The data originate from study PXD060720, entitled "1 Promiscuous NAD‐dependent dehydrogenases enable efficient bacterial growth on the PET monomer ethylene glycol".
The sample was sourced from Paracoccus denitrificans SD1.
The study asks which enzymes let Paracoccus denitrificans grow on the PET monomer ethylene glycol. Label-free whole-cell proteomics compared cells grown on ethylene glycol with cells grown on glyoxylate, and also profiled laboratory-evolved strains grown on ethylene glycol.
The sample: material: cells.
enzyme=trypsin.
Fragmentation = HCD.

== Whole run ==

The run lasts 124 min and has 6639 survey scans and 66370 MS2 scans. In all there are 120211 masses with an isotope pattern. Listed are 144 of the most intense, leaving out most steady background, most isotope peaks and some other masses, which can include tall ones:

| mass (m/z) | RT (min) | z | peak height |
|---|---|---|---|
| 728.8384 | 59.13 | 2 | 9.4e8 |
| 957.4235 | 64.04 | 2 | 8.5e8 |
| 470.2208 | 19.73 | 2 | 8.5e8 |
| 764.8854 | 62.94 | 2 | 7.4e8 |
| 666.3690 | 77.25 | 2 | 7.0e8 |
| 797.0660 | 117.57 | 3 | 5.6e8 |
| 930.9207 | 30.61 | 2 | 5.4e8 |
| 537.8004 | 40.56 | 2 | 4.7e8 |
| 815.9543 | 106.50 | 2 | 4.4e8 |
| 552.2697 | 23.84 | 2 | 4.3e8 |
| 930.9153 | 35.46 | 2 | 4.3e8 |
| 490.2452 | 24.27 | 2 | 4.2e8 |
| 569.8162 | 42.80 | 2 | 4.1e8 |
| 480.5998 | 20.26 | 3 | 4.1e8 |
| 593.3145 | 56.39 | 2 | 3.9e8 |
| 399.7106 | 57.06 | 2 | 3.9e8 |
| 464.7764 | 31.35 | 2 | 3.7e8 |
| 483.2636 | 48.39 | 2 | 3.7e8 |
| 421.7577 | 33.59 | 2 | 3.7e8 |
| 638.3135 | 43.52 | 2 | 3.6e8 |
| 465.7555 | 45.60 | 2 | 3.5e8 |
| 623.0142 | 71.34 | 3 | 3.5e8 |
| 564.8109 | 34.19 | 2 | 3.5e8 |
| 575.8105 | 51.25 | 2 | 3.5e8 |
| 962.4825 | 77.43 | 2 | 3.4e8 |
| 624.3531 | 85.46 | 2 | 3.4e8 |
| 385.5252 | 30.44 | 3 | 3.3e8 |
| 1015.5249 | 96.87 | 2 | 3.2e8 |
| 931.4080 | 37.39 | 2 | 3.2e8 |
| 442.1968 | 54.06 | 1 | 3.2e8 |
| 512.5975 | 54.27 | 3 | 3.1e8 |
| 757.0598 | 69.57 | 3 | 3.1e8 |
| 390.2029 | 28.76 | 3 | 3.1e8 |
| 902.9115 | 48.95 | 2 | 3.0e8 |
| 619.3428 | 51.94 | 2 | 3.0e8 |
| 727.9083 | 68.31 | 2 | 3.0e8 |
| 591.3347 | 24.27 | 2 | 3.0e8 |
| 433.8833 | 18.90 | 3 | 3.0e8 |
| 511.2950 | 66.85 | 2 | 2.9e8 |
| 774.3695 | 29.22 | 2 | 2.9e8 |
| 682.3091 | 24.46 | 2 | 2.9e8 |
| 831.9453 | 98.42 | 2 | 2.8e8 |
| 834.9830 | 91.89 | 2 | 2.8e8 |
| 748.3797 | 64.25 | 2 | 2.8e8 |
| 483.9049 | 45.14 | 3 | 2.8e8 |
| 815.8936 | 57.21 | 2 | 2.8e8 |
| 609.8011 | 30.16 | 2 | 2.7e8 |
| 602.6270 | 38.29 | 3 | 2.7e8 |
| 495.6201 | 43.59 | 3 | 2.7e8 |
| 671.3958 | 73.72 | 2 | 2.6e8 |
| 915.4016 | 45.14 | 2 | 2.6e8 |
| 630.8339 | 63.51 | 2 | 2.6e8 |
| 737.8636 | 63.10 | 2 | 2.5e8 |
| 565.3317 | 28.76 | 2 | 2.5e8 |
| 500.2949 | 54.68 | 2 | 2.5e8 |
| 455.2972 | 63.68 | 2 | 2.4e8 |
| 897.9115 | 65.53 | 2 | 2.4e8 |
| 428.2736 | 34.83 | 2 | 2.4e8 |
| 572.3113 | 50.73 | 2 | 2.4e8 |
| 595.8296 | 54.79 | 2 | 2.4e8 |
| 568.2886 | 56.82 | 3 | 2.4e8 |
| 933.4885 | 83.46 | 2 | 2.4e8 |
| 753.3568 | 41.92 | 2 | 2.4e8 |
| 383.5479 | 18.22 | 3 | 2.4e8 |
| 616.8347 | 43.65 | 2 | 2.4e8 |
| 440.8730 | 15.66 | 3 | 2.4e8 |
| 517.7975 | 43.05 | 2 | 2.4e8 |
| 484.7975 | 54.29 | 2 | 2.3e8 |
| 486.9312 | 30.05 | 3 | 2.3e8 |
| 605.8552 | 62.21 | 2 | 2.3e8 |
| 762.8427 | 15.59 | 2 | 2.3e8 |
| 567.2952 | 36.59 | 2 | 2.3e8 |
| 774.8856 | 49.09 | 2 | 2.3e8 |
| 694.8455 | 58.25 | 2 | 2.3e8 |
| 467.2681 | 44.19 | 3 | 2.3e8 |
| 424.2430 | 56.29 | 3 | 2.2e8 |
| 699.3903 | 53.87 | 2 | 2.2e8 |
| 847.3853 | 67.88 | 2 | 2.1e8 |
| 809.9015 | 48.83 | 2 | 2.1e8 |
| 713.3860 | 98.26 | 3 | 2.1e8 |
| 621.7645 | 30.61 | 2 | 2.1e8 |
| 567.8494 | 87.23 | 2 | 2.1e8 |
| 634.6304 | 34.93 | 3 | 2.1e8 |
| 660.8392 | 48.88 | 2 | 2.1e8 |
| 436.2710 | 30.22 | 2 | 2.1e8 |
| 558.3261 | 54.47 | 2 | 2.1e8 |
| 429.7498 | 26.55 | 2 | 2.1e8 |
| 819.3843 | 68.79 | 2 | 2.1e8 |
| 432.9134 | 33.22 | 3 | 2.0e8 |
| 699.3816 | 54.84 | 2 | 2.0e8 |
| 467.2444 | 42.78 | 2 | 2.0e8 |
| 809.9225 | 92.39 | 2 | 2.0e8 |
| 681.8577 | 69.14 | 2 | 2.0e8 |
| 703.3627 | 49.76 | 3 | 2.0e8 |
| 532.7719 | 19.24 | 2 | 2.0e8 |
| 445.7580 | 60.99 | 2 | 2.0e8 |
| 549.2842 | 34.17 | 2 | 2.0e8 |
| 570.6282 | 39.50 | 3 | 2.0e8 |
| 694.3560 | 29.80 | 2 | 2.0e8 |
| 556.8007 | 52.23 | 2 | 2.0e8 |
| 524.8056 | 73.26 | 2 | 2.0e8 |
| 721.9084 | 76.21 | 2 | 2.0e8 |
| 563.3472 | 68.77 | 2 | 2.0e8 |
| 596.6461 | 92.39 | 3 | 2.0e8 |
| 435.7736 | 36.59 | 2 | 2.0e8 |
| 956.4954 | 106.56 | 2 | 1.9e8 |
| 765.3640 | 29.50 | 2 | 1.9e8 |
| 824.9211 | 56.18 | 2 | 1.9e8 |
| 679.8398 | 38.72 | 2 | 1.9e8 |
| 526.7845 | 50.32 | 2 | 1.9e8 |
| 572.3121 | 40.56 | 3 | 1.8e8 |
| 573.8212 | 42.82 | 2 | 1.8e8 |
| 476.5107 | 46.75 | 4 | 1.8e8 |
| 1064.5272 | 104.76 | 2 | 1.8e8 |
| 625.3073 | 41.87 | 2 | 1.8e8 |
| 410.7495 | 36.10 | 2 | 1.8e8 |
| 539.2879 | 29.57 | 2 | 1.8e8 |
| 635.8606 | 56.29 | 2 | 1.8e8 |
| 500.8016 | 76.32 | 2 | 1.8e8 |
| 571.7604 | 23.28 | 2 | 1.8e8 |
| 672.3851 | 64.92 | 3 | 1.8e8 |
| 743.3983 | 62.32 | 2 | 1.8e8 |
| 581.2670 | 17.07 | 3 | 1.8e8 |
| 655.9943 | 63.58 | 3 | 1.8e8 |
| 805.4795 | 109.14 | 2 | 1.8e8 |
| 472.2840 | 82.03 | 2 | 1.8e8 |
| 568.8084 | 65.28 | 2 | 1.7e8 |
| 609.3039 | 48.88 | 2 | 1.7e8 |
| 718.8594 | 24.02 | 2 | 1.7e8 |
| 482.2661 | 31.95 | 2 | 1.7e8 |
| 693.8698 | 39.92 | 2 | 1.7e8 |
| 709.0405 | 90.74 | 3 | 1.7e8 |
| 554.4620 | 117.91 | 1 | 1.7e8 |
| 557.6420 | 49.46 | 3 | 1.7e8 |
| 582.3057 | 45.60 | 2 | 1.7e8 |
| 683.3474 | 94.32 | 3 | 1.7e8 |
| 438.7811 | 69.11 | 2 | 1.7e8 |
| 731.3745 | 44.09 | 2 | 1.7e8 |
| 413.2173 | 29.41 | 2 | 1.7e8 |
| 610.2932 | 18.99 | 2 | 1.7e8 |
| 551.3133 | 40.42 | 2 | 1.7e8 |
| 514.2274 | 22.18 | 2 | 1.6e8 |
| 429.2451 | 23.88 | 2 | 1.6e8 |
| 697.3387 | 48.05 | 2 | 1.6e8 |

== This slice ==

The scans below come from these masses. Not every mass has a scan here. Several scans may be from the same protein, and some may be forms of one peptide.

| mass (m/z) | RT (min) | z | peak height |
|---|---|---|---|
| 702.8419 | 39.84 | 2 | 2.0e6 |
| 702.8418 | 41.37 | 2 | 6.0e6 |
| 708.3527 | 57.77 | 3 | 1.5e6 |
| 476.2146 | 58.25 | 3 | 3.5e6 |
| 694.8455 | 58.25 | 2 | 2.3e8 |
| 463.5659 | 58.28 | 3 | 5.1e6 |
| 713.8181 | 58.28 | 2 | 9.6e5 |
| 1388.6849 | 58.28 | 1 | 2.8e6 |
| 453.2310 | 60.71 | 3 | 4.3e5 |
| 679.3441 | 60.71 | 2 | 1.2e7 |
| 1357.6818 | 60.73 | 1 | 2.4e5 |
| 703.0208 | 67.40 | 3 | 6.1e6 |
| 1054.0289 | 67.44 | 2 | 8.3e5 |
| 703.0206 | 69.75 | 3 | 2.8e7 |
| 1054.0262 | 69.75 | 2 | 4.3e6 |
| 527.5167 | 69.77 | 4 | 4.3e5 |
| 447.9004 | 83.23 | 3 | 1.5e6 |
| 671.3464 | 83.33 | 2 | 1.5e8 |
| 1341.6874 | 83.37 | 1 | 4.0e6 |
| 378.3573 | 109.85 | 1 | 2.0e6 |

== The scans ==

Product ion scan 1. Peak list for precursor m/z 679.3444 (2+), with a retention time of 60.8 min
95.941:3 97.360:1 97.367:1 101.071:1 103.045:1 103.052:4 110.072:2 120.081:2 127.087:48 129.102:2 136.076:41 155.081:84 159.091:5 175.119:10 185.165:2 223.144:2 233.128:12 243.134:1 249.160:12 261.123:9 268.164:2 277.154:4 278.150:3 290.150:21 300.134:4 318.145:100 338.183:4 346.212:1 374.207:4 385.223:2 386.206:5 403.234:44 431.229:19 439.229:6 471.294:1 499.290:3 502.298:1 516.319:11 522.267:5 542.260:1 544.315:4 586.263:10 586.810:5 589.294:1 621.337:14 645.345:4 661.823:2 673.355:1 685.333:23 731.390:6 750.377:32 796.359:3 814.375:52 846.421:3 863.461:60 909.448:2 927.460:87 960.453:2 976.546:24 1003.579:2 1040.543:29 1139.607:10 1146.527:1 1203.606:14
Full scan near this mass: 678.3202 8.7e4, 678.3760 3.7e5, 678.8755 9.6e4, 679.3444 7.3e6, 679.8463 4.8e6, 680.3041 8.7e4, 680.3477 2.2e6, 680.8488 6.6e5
Assigned peaks:
* 127.087 = a2
* 136.076 = immonium Y
* 155.081 = b2
* 175.119 = y1
* 233.128 = int. PY-28
* 243.134 = int. LE
* 249.160 = int. YI-28
* 261.123 = int. PY
* 277.154 = int. YI
* 290.150 = a3
* 300.134 = b3-18
* 318.145 = b3
* 338.183 = y2
* 374.207 = int. PYI
* 403.234 = a4
* 431.229 = b4
* 439.229 = y3
* 516.319 = a5
* 522.267 = y4-64
* 544.315 = b5
* 586.263 = y4
* 621.337 = y5-64
* 673.355 = b6
* 685.333 = y5
* 750.377 = y6-64
* 796.359 = y6-18
* 814.375 = y6
* 863.461 = y7-64
* 909.448 = y7-18
* 927.460 = y7
* 976.546 = y8-64
* 1040.543 = y8
* 1139.607 = y9-64
* 1203.606 = y9
ID: GPYILEVM(ox)TYR
Assignment confidence: very high
Source protein: Pyruvate dehydrogenase E1 component subunit alpha (pdhA, A1B8W4)

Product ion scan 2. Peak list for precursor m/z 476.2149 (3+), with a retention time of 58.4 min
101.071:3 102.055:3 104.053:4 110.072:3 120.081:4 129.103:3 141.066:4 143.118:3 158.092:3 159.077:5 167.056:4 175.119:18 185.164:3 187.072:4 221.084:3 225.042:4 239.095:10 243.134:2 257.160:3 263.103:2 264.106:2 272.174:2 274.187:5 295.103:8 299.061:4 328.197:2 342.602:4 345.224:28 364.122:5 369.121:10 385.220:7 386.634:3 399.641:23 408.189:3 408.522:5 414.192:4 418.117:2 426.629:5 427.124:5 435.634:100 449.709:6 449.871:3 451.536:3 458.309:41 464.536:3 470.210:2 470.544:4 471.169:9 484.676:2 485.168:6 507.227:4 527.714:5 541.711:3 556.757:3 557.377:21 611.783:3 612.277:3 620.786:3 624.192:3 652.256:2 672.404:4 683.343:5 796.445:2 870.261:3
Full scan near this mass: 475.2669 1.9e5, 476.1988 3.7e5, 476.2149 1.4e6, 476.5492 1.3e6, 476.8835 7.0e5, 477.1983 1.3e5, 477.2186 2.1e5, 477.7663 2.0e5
Assigned peaks:
* 101.071 = immonium Q
* 102.055 = immonium E
* 104.053 = immonium M
* 158.092 = y1-17
* 159.077 = a2
* 175.119 = y1
* 187.072 = b2
* 257.160 = y2-17
* 274.187 = y2
* 328.197 = y3-17
* 345.224 = y3
* 414.192 = y11^3
* 458.309 = y4
* 470.210 = parent-18^3
* 470.544 = parent-17^3
* 507.227 = y9^2
* 556.757 = y10^2
* 557.377 = y5
* 611.783 = y11-18^2
* 612.277 = y11-17^2
* 620.786 = y11^2
* 624.192 = b6
* 672.404 = y6
* 870.261 = b8
ID: GEQVDGMDVLAVR, carrying a calcium ion in place of two protons (+37.947 Da) at an undetermined site
Assignment confidence: high
Source protein: Pyruvate dehydrogenase E1 component subunit alpha (pdhA, A1B8W4)

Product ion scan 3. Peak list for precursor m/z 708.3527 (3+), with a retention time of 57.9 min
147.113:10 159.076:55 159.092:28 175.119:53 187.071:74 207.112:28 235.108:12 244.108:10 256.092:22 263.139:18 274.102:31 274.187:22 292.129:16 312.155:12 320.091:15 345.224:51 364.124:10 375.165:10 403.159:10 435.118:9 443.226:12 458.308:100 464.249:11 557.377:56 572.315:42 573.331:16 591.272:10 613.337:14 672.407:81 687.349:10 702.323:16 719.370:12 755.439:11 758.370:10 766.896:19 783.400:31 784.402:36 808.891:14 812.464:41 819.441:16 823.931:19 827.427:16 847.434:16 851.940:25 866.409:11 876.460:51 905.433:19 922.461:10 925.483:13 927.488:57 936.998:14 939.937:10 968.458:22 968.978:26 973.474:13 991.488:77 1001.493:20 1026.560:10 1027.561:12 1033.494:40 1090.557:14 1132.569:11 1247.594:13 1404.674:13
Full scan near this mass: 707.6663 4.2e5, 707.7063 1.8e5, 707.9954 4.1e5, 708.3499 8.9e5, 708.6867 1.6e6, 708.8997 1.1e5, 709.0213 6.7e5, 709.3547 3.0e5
Relative to scan 2, the neutral mass is about 696.41 Da heavier. Recurring here: that scan's b2, y1, y2, y3, y4, y5 and y6. Shifted by that mass, divided by the ion's charge: scan 2's y11^2 to 968.978 (y18^2 here).
Assigned peaks:
* 159.076 = a2
* 175.119 = y1
* 187.071 = b2
* 207.112 = int. SF-28
* 235.108 = int. SF
* 256.092 = b3-18
* 274.102 = b3
* 274.187 = y2
* 292.129 = int. SFG
* 320.091 = int. DGM(ox)
* 345.224 = y3
* 403.159 = b4-18
* 435.118 = int. DGM(ox)D
* 443.226 = int. KGEQ
* 458.308 = y4
* 557.377 = y5
* 591.272 = b6
* 672.407 = y6
* 719.370 = b7
* 755.439 = y7-64
* 758.370 = b8-18
* 766.896 = y14^2
* 812.464 = y8-64
* 819.441 = y7
* 851.940 = y16^2
* 876.460 = y8
* 905.433 = b9
* 925.483 = y17^2
* 927.488 = y9-64
* 936.998 = y18-64^2
* 968.978 = y18^2
* 973.474 = y9-18
* 991.488 = y9
* 1026.560 = y10-64
* 1027.561 = y10-64+i
* 1033.494 = b10
* 1090.557 = y10
* 1132.569 = b11
* 1247.594 = b12
* 1404.674 = y13
ID: GESFGIKGEQVDGM(ox)DVLAVR
Assignment confidence: very high
Source protein: Pyruvate dehydrogenase E1 component subunit alpha (pdhA, A1B8W4)

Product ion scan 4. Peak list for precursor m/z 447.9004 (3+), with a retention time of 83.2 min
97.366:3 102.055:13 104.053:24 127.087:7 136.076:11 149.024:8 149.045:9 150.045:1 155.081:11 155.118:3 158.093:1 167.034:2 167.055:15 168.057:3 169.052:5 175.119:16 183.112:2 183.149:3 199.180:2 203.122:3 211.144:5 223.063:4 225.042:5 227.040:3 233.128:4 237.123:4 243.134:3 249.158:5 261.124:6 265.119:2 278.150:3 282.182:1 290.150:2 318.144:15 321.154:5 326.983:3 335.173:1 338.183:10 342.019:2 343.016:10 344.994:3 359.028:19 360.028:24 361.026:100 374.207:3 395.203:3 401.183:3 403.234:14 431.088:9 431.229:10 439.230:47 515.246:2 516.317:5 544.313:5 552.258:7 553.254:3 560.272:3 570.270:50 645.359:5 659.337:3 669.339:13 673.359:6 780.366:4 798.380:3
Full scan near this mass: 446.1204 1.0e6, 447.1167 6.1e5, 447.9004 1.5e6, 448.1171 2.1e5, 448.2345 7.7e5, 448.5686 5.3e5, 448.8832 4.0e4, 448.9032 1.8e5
Relative to scan 1, this peptide measures about 15.99 Da lighter. The peaks in common include that scan's b2, b3, b4, b5, b6, y1, y2 and y3. Moved by the same mass: that scan's y4 to 570.270, y5 to 669.339, y6 to 798.380.
Assigned peaks:
* 102.055 = immonium E
* 104.053 = immonium M
* 127.087 = a2
* 136.076 = immonium Y
* 155.081 = b2
* 158.093 = y1-17
* 175.119 = y1
* 233.128 = int. PY-28
* 237.123 = int. TY-28
* 243.134 = int. LE
* 261.124 = int. PY
* 265.119 = int. TY
* 290.150 = a3
* 318.144 = b3
* 321.154 = y2-17
* 335.173 = y5^2
* 338.183 = y2
* 374.207 = int. PYI
* 403.234 = a4
* 431.229 = b4
* 439.230 = y3
* 516.317 = a5
* 544.313 = b5
* 552.258 = y4-18
* 570.270 = y4
* 645.359 = a6
* 669.339 = y5
* 673.359 = b6
* 780.366 = y6-18
* 798.380 = y6
ID: GPYILEVMTYR
Assignment confidence: very high
Source protein: Pyruvate dehydrogenase E1 component subunit alpha (pdhA, A1B8W4)

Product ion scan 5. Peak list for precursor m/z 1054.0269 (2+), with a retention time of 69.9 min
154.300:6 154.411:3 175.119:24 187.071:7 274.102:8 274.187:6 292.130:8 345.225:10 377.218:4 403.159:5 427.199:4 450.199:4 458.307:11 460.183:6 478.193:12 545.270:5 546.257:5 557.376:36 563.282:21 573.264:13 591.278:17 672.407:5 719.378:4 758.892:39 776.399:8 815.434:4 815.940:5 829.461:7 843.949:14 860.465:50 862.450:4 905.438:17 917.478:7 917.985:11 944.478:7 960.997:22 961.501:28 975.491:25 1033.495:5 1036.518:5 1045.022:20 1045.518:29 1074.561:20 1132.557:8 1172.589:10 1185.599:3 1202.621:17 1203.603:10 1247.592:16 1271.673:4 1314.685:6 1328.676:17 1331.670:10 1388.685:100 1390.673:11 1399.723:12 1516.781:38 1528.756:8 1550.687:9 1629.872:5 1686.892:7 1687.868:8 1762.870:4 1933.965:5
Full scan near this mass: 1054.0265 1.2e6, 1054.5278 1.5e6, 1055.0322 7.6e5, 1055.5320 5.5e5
Relative to scan 3, the neutral mass is about 16.00 Da lighter. The peaks in common include scan 3's b11, b12, y1, y2, y3, y4, y5 and y6. Shifted by that mass, divided by the ion's charge: scan 3's y8 to 860.465, y9 to 975.491, y10 to 1074.561, y13 to 1388.685, y14^2 to 758.892.
Assigned peaks:
* 175.119 = y1
* 187.071 = b2
* 274.102 = b3
* 274.187 = y2
* 292.130 = int. SFG
* 345.225 = y3
* 403.159 = b4-18
* 450.199 = a5
* 458.307 = y4
* 460.183 = b5-18
* 478.193 = b5
* 557.376 = y5
* 563.282 = a6
* 573.264 = b6-18
* 591.278 = b6
* 672.407 = y6
* 719.378 = b7
* 758.892 = y14^2
* 776.399 = b8
* 815.434 = y15^2
* 815.940 = y15^2+i
* 843.949 = y16^2
* 860.465 = y8
* 905.438 = b9
* 917.478 = y17^2
* 917.985 = y17^2+i
* 960.997 = y18^2
* 961.501 = y18^2+i
* 975.491 = y9
* 1033.495 = b10
* 1045.022 = parent-18^2
* 1045.518 = parent-17^2
* 1074.561 = y10
* 1132.557 = b11
* 1185.599 = y11-17
* 1202.621 = y11
* 1247.592 = b12
* 1331.670 = y12
* 1388.685 = y13
* 1516.781 = y14
* 1550.687 = b15
* 1629.872 = y15
* 1686.892 = y16
ID: GESFGIKGEQVDGMDVLAVR
Assignment confidence: very high
Source protein: Pyruvate dehydrogenase E1 component subunit alpha (pdhA, A1B8W4)

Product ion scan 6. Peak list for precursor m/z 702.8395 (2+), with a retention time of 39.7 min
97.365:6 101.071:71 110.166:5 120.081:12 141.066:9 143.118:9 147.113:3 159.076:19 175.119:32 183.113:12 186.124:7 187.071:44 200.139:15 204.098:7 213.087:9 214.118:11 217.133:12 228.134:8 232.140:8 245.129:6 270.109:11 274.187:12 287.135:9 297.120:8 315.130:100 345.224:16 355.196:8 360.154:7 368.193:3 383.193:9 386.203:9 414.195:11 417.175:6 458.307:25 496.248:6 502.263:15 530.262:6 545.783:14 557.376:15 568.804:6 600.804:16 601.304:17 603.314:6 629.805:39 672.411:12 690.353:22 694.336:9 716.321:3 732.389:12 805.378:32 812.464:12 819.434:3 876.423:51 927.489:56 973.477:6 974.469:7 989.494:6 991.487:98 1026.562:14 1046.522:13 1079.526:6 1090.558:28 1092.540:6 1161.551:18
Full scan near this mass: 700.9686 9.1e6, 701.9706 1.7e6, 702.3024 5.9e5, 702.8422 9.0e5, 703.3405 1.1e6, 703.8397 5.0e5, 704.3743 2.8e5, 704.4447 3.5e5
Compared with scan 3, this peptide measures about 718.37 Da lighter. Recurring here: that scan's y2, y3, y4, y5, y6, y7, y9 and y10. Moved by the same mass: scan 3's b10 to 315.130 (b3 here), b11 to 414.195 (b4 here).
Assigned peaks:
* 101.071 = immonium Q
* 159.076 = a2
* 175.119 = y1
* 187.071 = b2
* 200.139 = int. QV-28
* 228.134 = int. QV
* 274.187 = y2
* 287.135 = a3
* 297.120 = b3-18
* 315.130 = b3
* 345.224 = y3
* 386.203 = a4
* 414.195 = b4
* 458.307 = y4
* 496.248 = y9^2
* 545.783 = y10^2
* 557.376 = y5
* 600.804 = y11-18^2
* 601.304 = y11-18^2+i
* 672.411 = y6
* 694.336 = parent-17^2
* 812.464 = y8-64
* 819.434 = y7
* 927.489 = y9-64
* 973.477 = y9-18
* 974.469 = y9-17
* 991.487 = y9
* 1026.562 = y10-64
* 1090.558 = y10
ID: GEQVDGM(ox)DVLAVR
Assignment confidence: very high
Source protein: Pyruvate dehydrogenase E1 component subunit alpha (pdhA, A1B8W4)

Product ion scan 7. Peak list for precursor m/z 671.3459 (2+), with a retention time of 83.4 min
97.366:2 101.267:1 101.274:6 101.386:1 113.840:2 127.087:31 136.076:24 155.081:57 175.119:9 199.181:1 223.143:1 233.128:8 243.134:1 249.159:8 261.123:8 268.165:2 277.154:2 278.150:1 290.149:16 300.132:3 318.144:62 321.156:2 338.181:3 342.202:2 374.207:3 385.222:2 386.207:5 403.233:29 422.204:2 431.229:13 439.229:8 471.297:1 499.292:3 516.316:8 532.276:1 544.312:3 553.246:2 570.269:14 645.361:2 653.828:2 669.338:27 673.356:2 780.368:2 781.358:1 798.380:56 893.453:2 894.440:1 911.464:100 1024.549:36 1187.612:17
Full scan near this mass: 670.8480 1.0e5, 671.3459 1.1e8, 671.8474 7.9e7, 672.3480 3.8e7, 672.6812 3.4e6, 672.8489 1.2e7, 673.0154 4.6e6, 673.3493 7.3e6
Same neutral mass as scan 4, in a different charge state and at about the same time. The peaks in common include scan 4's b5, b6, y1, y2, y3, y4, y5 and y6.
Assigned peaks:
* 127.087 = a2
* 136.076 = immonium Y
* 155.081 = b2
* 175.119 = y1
* 233.128 = int. PY-28
* 243.134 = int. LE
* 249.159 = int. YI-28
* 261.123 = int. PY
* 277.154 = int. YI
* 290.149 = a3
* 300.132 = b3-18
* 318.144 = b3
* 321.156 = y2-17
* 338.181 = y2
* 342.202 = int. LEV
* 374.207 = int. PYI
* 403.233 = a4
* 422.204 = y3-17
* 431.229 = b4
* 439.229 = y3
* 516.316 = a5
* 544.312 = b5
* 553.246 = y4-17
* 570.269 = y4
* 645.361 = a6
* 669.338 = y5
* 673.356 = b6
* 780.368 = y6-18
* 781.358 = y6-17
* 798.380 = y6
* 893.453 = y7-18
* 894.440 = y7-17
* 911.464 = y7
* 1024.549 = y8
* 1187.612 = y9
ID: GPYILEVMTYR
Assignment confidence: very high
Source protein: Pyruvate dehydrogenase E1 component subunit alpha (pdhA, A1B8W4)

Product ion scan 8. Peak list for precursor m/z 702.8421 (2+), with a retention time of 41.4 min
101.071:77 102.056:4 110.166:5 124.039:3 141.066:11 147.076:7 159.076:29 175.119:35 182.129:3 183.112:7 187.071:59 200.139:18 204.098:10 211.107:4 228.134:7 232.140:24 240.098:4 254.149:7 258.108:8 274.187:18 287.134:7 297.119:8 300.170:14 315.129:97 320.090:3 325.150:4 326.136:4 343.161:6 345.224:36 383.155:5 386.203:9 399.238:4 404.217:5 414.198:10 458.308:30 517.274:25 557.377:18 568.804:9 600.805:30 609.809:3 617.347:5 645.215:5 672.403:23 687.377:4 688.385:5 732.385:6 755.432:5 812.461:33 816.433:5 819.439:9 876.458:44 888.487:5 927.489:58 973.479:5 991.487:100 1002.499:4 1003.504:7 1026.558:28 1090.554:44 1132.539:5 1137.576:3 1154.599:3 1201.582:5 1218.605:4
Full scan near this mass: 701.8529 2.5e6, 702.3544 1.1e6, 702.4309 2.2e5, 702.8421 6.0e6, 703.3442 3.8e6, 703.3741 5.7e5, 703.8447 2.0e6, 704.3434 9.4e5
Same precursor as scan 6, but 2 min later. Shared peaks include scan 6's y2, y3, y4, y5, y6, y7, y9 and y10.
Assigned peaks:
* 101.071 = immonium Q
* 102.056 = immonium E
* 159.076 = a2
* 175.119 = y1
* 187.071 = b2
* 200.139 = int. QV-28
* 228.134 = int. QV
* 240.098 = int. EQ-18
* 258.108 = int. EQ
* 274.187 = y2
* 287.134 = a3
* 297.119 = b3-18
* 315.129 = b3
* 320.090 = int. DGM(ox)
* 343.161 = int. QVD
* 345.224 = y3
* 386.203 = a4
* 414.198 = b4
* 458.308 = y4
* 557.377 = y5
* 600.805 = y11-18^2
* 609.809 = y11^2
* 672.403 = y6
* 812.461 = y8-64
* 819.439 = y7
* 876.458 = y8
* 927.489 = y9-64
* 973.479 = y9-18
* 991.487 = y9
* 1026.558 = y10-64
* 1090.554 = y10
* 1201.582 = y11-17
* 1218.605 = y11
ID: GEQVDGM(ox)DVLAVR
Assignment confidence: very high
Source protein: Pyruvate dehydrogenase E1 component subunit alpha (pdhA, A1B8W4)

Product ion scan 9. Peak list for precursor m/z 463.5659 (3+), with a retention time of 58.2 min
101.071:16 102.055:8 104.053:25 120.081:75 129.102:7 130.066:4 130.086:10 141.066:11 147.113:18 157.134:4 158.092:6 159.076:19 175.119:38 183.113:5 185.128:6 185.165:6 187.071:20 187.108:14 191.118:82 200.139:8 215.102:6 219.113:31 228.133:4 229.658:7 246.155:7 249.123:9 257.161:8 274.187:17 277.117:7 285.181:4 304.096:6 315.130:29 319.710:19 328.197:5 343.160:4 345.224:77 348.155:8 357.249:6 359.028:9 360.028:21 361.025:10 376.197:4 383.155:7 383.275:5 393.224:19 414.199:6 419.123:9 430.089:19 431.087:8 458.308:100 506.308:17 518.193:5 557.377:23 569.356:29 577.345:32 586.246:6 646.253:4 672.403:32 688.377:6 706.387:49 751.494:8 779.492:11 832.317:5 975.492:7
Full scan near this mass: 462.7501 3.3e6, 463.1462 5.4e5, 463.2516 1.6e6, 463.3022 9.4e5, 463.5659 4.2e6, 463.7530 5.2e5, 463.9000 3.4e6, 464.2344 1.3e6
Against scan 6, this peptide measures about 15.99 Da lighter. Recurring here: scan 6's b3, b4, y1, y2, y3, y4, y5 and y6. Moved by the same mass: that scan's y9 to 975.492.
Assigned peaks:
* 101.071 = immonium Q
* 102.055 = immonium E
* 104.053 = immonium M
* 157.134 = int. LA-28
* 158.092 = y1-17
* 159.076 = a2
* 175.119 = y1
* 185.128 = int. LA
* 187.071 = b2
* 187.108 = int. VD-28
* 200.139 = int. QV-28
* 215.102 = int. VD
* 228.133 = int. QV
* 229.658 = y4^2
* 257.161 = y2-17
* 274.187 = y2
* 304.096 = int. DGM
* 315.130 = b3
* 328.197 = y3-17
* 343.160 = int. QVD
* 345.224 = y3
* 393.224 = y7-18^2
* 414.199 = b4
* 419.123 = int. DGMD
* 458.308 = y4
* 557.377 = y5
* 586.246 = b6
* 672.403 = y6
* 832.317 = b8
* 975.492 = y9
ID: GEQVDGMDVLAVR
Assignment confidence: very high
Source protein: Pyruvate dehydrogenase E1 component subunit alpha (pdhA, A1B8W4)
Probably co-isolated: AFEAIFAR [z=2] - b2 219.113, y2 246.155, b3 348.155, y4 506.308, y5 577.345, y6 706.387

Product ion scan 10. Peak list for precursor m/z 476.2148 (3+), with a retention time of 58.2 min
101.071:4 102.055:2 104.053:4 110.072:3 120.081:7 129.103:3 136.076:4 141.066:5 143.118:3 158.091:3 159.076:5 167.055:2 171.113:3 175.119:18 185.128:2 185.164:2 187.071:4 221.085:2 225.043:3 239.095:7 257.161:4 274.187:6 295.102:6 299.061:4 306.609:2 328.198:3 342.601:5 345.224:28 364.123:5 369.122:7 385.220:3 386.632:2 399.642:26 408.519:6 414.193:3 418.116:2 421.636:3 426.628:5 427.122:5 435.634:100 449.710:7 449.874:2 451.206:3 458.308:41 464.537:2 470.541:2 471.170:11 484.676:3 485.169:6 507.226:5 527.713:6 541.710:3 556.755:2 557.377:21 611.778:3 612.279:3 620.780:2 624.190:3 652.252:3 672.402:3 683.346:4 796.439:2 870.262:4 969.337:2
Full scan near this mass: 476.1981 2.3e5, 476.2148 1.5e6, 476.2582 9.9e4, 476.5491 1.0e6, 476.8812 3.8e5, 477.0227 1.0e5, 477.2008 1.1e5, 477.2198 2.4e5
Same precursor as scan 2 and at about the same time. The peaks in common include that scan's y2, y3, y4, y5, y6, y9^2, y10^2 and y11^2.
Assigned peaks:
* 101.071 = immonium Q
* 102.055 = immonium E
* 104.053 = immonium M
* 158.091 = y1-17
* 159.076 = a2
* 175.119 = y1
* 187.071 = b2
* 257.161 = y2-17
* 274.187 = y2
* 328.198 = y3-17
* 345.224 = y3
* 414.193 = b4
* 458.308 = y4
* 470.541 = parent-17^3
* 507.226 = y9^2
* 556.755 = y10^2
* 557.377 = y5
* 611.778 = y11-18^2
* 612.279 = y11-17^2
* 620.780 = y11^2
* 624.190 = b6
* 672.402 = y6
* 870.262 = b8
* 969.337 = b9
ID: GEQVDGMDVLAVR, carrying a calcium ion in place of two protons (+37.947 Da) at an undetermined site
Assignment confidence: high
Source protein: Pyruvate dehydrogenase E1 component subunit alpha (pdhA, A1B8W4)

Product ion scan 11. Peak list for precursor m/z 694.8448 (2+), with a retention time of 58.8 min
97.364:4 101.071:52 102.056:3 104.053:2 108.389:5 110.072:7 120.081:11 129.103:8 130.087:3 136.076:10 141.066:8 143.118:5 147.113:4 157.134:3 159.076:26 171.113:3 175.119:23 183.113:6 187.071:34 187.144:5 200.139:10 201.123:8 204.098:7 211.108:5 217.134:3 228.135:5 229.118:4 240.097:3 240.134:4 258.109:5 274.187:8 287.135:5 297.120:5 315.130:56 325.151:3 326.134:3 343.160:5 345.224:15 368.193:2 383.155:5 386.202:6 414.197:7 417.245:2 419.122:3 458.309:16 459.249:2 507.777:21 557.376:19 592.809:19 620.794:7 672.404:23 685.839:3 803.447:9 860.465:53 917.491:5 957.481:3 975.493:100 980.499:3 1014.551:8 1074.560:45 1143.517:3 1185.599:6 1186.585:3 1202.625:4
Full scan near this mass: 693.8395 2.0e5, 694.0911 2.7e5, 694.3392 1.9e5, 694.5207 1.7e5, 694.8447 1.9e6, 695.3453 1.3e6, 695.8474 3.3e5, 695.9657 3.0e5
The same neutral mass as scan 9, in a different charge state. The peaks in common include scan 9's b4, y1, y2, y3, y4, y5, y6 and y9.
Assigned peaks:
* 101.071 = immonium Q
* 102.056 = immonium E
* 104.053 = immonium M
* 143.118 = int. AV-28
* 159.076 = a2
* 171.113 = int. AV
* 175.119 = y1
* 187.071 = b2
* 200.139 = int. QV-28
* 228.135 = int. QV
* 240.097 = int. EQ-18
* 258.109 = int. EQ
* 274.187 = y2
* 287.135 = a3
* 297.120 = b3-18
* 315.130 = b3
* 343.160 = int. QVD
* 345.224 = y3
* 386.202 = a4
* 414.197 = b4
* 419.122 = int. DGMD
* 458.309 = y4
* 557.376 = y5
* 592.809 = y11-18^2
* 672.404 = y6
* 685.839 = parent-18^2
* 803.447 = y7
* 860.465 = y8
* 957.481 = y9-18
* 975.493 = y9
* 1074.560 = y10
* 1185.599 = y11-17
* 1202.625 = y11
ID: GEQVDGMDVLAVR
Assignment confidence: very high
Source protein: Pyruvate dehydrogenase E1 component subunit alpha (pdhA, A1B8W4)

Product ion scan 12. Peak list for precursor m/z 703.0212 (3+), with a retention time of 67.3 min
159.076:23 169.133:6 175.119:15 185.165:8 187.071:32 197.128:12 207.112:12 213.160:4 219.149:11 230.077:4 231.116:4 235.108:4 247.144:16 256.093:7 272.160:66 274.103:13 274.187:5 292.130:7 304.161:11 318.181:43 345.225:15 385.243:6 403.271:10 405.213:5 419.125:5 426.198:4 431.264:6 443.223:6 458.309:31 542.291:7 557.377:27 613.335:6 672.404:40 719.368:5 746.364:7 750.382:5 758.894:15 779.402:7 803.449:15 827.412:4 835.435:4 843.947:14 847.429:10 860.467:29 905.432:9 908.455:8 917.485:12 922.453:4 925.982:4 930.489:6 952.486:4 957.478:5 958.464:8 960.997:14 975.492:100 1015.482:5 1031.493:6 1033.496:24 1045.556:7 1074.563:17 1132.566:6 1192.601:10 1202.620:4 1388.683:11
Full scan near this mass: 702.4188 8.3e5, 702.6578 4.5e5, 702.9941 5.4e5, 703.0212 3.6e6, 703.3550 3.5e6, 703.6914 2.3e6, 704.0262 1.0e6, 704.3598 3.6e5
Same neutral mass as scan 5, at another charge, but 3 min earlier. Recurring here: that scan's y9, y10, y11, y13, y14^2, y16^2, y17^2 and y18^2.
Assigned peaks:
* 159.076 = a2
* 175.119 = y1
* 185.165 = int. VL-28
* 187.071 = b2
* 207.112 = int. SF-28
* 213.160 = int. VL
* 235.108 = int. SF
* 256.093 = b3-18
* 274.103 = b3
* 274.187 = y2
* 292.130 = int. SFG
* 318.181 = int. FGI
* 345.225 = y3
* 405.213 = int. SFGI
* 419.125 = int. DGMD
* 443.223 = int. KGEQ
* 458.309 = y4
* 557.377 = y5
* 672.404 = y6
* 719.368 = b7
* 750.382 = y14-17^2
* 758.894 = y14^2
* 803.449 = y7
* 835.435 = y16-17^2
* 843.947 = y16^2
* 860.467 = y8
* 905.432 = b9
* 917.485 = y17^2
* 952.486 = y18-17^2
* 957.478 = y9-18
* 958.464 = y9-17
* 960.997 = y18^2
* 975.492 = y9
* 1015.482 = b10-18
* 1033.496 = b10
* 1074.563 = y10
* 1132.566 = b11
* 1202.620 = y11
* 1388.683 = y13
ID: GESFGIKGEQVDGMDVLAVR
Assignment confidence: very high
Source protein: Pyruvate dehydrogenase E1 component subunit alpha (pdhA, A1B8W4)

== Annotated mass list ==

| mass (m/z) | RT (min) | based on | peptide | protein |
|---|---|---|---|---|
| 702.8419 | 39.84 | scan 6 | GEQVDGM(ox)DVLAVR | pdhA |
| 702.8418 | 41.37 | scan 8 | GEQVDGM(ox)DVLAVR | pdhA |
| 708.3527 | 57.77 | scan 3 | GESFGIKGEQVDGM(ox)DVLAVR | pdhA |
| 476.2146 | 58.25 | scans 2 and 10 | GEQVDGMDVLAVR plus a calcium ion in place of two protons (+37.947 Da), site not determined | pdhA |
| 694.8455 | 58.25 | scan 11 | GEQVDGMDVLAVR | pdhA |
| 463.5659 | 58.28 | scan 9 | GEQVDGMDVLAVR | pdhA |
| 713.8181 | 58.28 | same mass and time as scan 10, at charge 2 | GEQVDGMDVLAVR with a calcium ion in place of two protons (+37.947 Da) (unlocalised) | pdhA |
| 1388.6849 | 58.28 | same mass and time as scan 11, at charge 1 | GEQVDGMDVLAVR | pdhA |
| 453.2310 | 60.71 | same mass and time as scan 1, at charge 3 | GPYILEVM(ox)TYR | pdhA |
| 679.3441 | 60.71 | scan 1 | GPYILEVM(ox)TYR | pdhA |
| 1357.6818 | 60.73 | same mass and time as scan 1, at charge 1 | GPYILEVM(ox)TYR | pdhA |
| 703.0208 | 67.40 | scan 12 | GESFGIKGEQVDGMDVLAVR | pdhA |
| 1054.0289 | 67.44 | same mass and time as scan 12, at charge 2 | GESFGIKGEQVDGMDVLAVR | pdhA |
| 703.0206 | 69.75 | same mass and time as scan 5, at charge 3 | GESFGIKGEQVDGMDVLAVR | pdhA |
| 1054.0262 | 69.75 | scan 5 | GESFGIKGEQVDGMDVLAVR | pdhA |
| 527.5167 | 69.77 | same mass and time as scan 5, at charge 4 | GESFGIKGEQVDGMDVLAVR | pdhA |
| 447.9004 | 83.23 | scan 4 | GPYILEVMTYR | pdhA |
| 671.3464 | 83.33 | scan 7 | GPYILEVMTYR | pdhA |
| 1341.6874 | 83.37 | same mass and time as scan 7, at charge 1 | GPYILEVMTYR | pdhA |
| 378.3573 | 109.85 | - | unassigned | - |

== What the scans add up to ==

- Scans 1, 2, 3, 4, 5, 6, 7, 8, 9, 10, 11 and 12: 3 peptides of Pyruvate dehydrogenase E1 component subunit alpha (pdhA, A1B8W4). These scans cover residues 206-225 and 240-250 of its 343 residues.